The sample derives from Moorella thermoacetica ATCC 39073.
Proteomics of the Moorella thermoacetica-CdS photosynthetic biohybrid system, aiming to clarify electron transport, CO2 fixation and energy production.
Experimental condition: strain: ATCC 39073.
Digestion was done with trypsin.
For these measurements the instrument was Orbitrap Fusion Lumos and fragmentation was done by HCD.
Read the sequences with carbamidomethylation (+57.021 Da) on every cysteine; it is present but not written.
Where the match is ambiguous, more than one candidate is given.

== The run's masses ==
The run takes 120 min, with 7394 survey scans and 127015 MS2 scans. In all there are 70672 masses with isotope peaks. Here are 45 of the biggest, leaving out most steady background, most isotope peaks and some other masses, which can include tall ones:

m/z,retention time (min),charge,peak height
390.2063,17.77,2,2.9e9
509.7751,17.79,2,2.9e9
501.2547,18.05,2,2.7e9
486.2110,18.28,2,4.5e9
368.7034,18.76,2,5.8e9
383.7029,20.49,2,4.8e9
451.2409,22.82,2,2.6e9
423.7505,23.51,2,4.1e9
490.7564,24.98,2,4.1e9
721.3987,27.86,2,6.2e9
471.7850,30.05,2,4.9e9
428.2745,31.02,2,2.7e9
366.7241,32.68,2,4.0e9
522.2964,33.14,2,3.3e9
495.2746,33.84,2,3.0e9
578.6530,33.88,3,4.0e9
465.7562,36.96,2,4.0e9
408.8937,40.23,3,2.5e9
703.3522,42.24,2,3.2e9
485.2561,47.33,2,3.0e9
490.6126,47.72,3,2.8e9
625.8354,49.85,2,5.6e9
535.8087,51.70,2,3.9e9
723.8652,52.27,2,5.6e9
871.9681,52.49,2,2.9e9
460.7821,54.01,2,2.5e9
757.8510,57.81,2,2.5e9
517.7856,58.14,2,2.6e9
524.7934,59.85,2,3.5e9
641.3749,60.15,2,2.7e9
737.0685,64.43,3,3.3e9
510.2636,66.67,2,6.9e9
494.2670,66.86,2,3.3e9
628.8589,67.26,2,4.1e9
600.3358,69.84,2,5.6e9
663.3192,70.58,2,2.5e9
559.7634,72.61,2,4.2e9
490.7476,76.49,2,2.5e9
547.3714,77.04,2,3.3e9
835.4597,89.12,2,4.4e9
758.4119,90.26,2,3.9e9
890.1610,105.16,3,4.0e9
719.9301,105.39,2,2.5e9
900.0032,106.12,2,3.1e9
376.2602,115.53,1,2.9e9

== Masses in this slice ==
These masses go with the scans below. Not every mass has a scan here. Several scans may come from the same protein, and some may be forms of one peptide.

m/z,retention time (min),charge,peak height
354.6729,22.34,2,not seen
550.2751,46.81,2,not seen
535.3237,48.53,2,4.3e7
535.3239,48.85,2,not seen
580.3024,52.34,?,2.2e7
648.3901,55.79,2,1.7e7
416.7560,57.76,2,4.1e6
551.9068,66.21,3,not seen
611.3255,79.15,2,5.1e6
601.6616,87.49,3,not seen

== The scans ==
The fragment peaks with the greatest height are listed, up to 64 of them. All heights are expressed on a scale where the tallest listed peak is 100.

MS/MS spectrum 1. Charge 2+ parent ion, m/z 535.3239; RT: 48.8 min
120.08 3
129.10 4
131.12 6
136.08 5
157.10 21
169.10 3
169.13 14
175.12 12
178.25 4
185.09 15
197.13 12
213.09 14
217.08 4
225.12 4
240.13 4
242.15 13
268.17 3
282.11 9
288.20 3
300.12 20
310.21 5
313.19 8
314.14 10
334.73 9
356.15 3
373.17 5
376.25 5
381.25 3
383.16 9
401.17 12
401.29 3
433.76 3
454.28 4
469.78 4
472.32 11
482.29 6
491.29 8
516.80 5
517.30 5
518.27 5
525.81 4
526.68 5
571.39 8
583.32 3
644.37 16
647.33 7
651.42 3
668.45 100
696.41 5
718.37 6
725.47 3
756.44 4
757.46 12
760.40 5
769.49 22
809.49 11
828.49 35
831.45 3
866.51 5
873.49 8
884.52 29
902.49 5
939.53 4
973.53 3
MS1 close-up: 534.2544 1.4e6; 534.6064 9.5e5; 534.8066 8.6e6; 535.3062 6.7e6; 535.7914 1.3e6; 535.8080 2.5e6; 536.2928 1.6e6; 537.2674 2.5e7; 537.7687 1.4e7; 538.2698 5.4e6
Fragment annotation: 175.12: y1; 288.20: y2; 644.37: y6; 757.46: y7; 828.49: y8; 242.15: b2; 313.19: b3; 939.53: y9-17; 469.78: y9-18^2+; 225.12: b2-17
Candidate: LQALGAEVIR
Certainty: 99%
Source protein: UDP-N-acetylglucosamine 1-carboxyvinyltransferase (murA, Q2RFY2)
Likely co-fragmented peptide: SPDTPVALIR [z=2] - 185.09: b2; 300.12: b3; 401.17: b4; 401.29: y3; 472.32: y4; 571.39: y5; 668.45: y6; 769.49: y7; 884.52: y8

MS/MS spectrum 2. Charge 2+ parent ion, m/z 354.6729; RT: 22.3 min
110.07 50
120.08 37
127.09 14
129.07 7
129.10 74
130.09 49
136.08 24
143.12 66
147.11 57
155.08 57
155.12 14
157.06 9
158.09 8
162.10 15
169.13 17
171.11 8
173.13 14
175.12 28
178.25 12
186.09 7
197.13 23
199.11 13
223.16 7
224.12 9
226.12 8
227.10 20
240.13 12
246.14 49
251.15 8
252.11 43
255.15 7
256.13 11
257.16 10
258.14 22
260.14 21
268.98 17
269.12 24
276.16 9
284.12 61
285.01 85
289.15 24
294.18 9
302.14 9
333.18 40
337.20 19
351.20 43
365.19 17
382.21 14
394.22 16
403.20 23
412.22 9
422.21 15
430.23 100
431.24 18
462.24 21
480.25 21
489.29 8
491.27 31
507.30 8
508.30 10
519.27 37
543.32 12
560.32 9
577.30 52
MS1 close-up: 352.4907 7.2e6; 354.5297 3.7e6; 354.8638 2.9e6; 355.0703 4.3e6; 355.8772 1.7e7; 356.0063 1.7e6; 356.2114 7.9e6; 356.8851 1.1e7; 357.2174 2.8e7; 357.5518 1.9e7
Fragment annotation: none
Candidate: no peptide assigned

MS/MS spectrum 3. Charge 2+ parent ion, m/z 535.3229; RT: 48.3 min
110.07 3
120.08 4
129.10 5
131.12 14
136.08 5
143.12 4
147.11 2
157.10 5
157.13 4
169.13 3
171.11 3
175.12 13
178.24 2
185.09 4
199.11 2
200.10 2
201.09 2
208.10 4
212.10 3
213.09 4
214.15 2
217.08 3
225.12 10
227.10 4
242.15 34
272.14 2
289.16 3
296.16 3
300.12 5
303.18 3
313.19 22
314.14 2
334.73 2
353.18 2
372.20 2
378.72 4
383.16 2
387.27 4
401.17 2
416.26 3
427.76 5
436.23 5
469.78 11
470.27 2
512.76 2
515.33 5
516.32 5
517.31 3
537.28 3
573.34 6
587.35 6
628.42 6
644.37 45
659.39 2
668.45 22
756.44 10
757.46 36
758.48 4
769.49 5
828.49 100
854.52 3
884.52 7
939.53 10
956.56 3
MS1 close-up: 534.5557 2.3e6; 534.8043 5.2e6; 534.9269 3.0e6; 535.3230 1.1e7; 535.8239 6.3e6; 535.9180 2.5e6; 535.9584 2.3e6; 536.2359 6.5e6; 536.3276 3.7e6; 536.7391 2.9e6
The same precursor as scan 1. Shared peaks include that scan's b2, b3, y1, y6, y7 and y8.
Fragment annotation: 175.12: y1; 387.27: y3; 516.32: y4; 587.35: y5; 644.37: y6; 757.46: y7; 828.49: y8; 242.15: b2; 313.19: b3; 939.53: y9-17; 469.78: y9-18^2+; 470.27: y9-17^2+; 225.12: b2-17; 296.16: b3-17; 214.15: a2; 143.12: int(LG-28); 171.11: int(LG); 200.10: int(QA); 201.09: int(AE)
Candidate: LQALGAEVIR
Certainty: 99%
Source protein: UDP-N-acetylglucosamine 1-carboxyvinyltransferase (murA, Q2RFY2)
Likely co-fragmented peptide: SPDTPVALIR [z=2] - 185.09: b2; 300.12: b3; 401.17: b4; 668.45: y6; 769.49: y7; 884.52: y8

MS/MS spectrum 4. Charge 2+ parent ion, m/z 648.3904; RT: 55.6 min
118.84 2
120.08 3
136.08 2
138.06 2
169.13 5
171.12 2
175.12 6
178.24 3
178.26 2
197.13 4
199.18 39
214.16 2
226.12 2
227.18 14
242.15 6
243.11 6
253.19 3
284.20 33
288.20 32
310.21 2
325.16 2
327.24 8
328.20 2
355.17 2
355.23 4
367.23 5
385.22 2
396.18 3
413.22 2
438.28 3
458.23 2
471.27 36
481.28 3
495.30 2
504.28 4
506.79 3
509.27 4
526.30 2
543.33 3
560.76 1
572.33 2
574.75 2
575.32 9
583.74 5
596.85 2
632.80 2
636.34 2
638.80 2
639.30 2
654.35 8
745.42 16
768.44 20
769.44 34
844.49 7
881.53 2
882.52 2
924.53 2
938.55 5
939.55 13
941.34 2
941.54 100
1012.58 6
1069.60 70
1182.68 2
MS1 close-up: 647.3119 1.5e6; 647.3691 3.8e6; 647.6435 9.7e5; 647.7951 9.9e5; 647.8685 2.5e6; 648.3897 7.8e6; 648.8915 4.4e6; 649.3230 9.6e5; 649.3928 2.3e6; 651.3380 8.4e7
Fragment annotation: 175.12: y1; 288.20: y2; 504.28: y4; 575.32: y5; 745.42: y6; 844.49: y7; 941.54: y8; 471.27: y8^2+; 1012.58: y9; 506.79: y9^2+; 1069.60: y10; 1182.68: y11; 227.18: b2; 284.20: b3; 355.23: b4; 526.30: y10-18^2+; 199.18: a2; 327.24: a4; 169.13: int(PV-28); 197.13: int(PV); 242.15: int(K[Acetyl]A); 367.23: int(PVK[Acetyl]); 654.35: int(PVK[Acetyl]ATD)
Candidate: LIGAPVK[Acetyl]ATDLR
Certainty: 90%
Source protein: UDP-N-acetylglucosamine 1-carboxyvinyltransferase (murA, Q2RFY2)

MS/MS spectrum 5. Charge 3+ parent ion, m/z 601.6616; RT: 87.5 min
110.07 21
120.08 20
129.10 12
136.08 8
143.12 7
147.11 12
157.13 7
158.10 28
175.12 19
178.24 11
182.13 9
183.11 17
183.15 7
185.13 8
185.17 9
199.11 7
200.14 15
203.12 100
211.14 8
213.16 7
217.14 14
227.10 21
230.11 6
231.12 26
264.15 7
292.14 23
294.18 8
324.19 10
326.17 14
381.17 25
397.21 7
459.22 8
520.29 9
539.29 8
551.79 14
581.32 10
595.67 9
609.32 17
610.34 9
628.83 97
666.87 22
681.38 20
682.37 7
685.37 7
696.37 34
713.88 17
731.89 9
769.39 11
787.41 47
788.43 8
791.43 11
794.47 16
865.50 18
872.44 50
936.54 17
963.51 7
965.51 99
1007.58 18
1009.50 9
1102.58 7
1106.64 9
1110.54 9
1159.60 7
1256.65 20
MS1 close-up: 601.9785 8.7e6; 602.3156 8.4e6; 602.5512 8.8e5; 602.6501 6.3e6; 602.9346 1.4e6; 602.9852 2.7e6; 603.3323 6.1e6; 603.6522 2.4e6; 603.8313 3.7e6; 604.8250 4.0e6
Fragment annotation: 175.12: y1; 872.44: y6; 1009.50: y7; 1110.54: y8; 696.37: y11^2+; 731.89: y12^2+; 788.43: y13^2+; 794.47: b8; 324.19: b3-17; 200.14: a2; 595.67: parent-18^3+; 110.07: imm H
Candidate: QVLAPLATHPWEWVR
Certainty: 99%
Source protein: Wadjet protein JetD C-terminal domain-containing protein (Moth_0491, Q2RL68)

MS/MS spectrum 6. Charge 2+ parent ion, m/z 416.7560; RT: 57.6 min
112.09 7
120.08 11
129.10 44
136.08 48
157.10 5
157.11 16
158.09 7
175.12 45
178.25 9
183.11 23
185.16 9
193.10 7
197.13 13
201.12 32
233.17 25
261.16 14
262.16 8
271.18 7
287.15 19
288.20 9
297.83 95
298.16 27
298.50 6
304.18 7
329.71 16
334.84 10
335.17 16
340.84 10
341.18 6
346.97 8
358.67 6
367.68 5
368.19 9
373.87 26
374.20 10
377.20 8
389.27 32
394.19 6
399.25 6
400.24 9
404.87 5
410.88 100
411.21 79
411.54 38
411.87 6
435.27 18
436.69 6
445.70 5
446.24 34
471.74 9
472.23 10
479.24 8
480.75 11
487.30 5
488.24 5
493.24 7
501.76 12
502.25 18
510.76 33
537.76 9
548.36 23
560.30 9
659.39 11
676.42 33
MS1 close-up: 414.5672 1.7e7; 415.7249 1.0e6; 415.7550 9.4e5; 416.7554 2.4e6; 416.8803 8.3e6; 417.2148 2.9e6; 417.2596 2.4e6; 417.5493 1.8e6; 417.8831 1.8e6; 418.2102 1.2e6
Fragment annotation: 175.12: y1; 288.20: y2; 435.27: y3; 548.36: y4; 676.42: y5; 157.10: b2; 157.11: y1-18; 158.09: y1-17; 271.18: y2-17; 659.39: y5-17; 129.10: a2; 112.09: imm R-17; 120.08: imm F
Candidate: GVQLFLR
Certainty: 99%
Source protein: Wadjet protein JetD C-terminal domain-containing protein (Moth_0491, Q2RL68)

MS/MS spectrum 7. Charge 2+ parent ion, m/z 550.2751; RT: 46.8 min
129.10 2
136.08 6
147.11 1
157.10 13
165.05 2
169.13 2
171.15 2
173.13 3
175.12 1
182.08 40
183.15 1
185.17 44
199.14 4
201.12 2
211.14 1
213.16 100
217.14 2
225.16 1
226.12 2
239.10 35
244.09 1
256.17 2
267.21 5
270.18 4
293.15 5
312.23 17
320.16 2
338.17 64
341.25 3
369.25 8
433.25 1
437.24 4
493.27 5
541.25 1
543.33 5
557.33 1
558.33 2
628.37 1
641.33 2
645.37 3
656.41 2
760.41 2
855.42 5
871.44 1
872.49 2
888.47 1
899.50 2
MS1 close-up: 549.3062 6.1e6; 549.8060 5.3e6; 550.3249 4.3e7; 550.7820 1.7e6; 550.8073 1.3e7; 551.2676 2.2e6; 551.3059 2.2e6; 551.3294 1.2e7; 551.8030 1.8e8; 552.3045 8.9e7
Fragment annotation: 175.12: y1; 641.33: y5; 855.42: y7; 217.14: a2; 136.08: imm Y
Candidate: LMDVTTYTR
Certainty: 30%
Source protein: Wadjet protein JetD C-terminal domain-containing protein (Moth_0491, Q2RL68), if the peptide is right

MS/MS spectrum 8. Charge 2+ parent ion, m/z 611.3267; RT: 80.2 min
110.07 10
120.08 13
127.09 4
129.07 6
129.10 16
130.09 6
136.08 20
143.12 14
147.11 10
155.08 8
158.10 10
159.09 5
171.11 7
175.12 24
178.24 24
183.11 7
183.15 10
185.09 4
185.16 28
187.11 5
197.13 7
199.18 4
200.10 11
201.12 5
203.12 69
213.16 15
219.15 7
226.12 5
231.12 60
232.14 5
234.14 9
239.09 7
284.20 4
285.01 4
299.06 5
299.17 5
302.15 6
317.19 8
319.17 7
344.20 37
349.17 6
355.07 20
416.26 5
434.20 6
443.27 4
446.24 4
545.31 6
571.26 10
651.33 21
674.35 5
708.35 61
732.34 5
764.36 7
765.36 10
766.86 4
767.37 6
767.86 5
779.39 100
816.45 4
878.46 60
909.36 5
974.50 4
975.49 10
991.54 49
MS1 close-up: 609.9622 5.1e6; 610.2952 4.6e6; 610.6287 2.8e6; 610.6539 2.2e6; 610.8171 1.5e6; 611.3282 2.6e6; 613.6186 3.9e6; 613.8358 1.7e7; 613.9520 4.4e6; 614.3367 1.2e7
Fragment annotation: 175.12: y1; 651.33: y5; 708.35: y6; 779.39: y7; 878.46: y8; 991.54: y9; 231.12: b2; 344.20: b3; 443.27: b4; 203.12: a2; 127.09: int(GP-28); 129.07: int(AG); 143.12: int(VA-28); 155.08: int(GP); 171.11: int(VA); 185.16: int(VL-28); 213.16: int(VL); 226.12: int(AGP); 284.20: int(LVA); 120.08: imm F
Candidate: MVLVAGPMTFR
Certainty: 99%
Source protein: Wadjet protein JetD C-terminal domain-containing protein (Moth_0491, Q2RL68)

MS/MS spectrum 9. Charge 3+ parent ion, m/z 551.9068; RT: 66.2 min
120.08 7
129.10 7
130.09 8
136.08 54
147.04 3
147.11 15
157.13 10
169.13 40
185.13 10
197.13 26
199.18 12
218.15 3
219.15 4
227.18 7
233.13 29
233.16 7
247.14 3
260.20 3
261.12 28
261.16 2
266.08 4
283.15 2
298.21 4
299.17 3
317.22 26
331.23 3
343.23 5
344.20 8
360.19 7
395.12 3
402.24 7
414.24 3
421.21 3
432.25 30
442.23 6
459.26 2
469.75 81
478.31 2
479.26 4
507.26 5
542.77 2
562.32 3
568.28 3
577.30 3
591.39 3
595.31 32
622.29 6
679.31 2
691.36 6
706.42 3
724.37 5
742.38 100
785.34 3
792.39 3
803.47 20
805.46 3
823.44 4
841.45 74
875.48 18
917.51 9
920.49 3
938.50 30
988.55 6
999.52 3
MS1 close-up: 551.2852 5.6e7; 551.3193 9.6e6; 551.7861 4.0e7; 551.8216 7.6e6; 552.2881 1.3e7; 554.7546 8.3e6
Fragment annotation: 120.08: imm F; 136.08: imm Y
Candidate: SPLAGDYFDEMDHR with an M+1 precursor
Certainty: 50%
Source protein: Wadjet protein JetD C-terminal domain-containing protein (Moth_0491, Q2RL68), if the peptide is right

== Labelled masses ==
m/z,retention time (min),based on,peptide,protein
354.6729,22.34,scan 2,unknown,-
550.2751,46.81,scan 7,LMDVTTYTR (only a guess),"Wadjet protein JetD C-terminal domain-containing protein (Q2RL68), if the peptide is right"
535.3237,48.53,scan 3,LQALGAEVIR,murA
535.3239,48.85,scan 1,LQALGAEVIR,murA
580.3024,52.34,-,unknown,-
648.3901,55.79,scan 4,LIGAPVK[Acetyl]ATDLR,murA
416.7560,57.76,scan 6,GVQLFLR,Wadjet protein JetD C-terminal domain-containing protein (Q2RL68)
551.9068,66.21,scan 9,SPLAGDYFDEMDHR with an M+1 precursor (uncertain),"Wadjet protein JetD C-terminal domain-containing protein (Q2RL68), if the peptide is right"
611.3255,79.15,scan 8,MVLVAGPMTFR,Wadjet protein JetD C-terminal domain-containing protein (Q2RL68)
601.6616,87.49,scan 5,QVLAPLATHPWEWVR,Wadjet protein JetD C-terminal domain-containing protein (Q2RL68)

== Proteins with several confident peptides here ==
- Scans 1, 3 and 4: 2 peptides of UDP-N-acetylglucosamine 1-carboxyvinyltransferase (murA, Q2RFY2). These scans cover residues 361-372 and 407-416 of its 419 residues.
- Scans 5, 6 and 8: 3 peptides of Wadjet protein JetD C-terminal domain-containing protein (Moth_0491, Q2RL68). These scans cover residues 104-118, 215-225 and 311-317 of its 425 residues. Scans 7 and 9 may belong here too.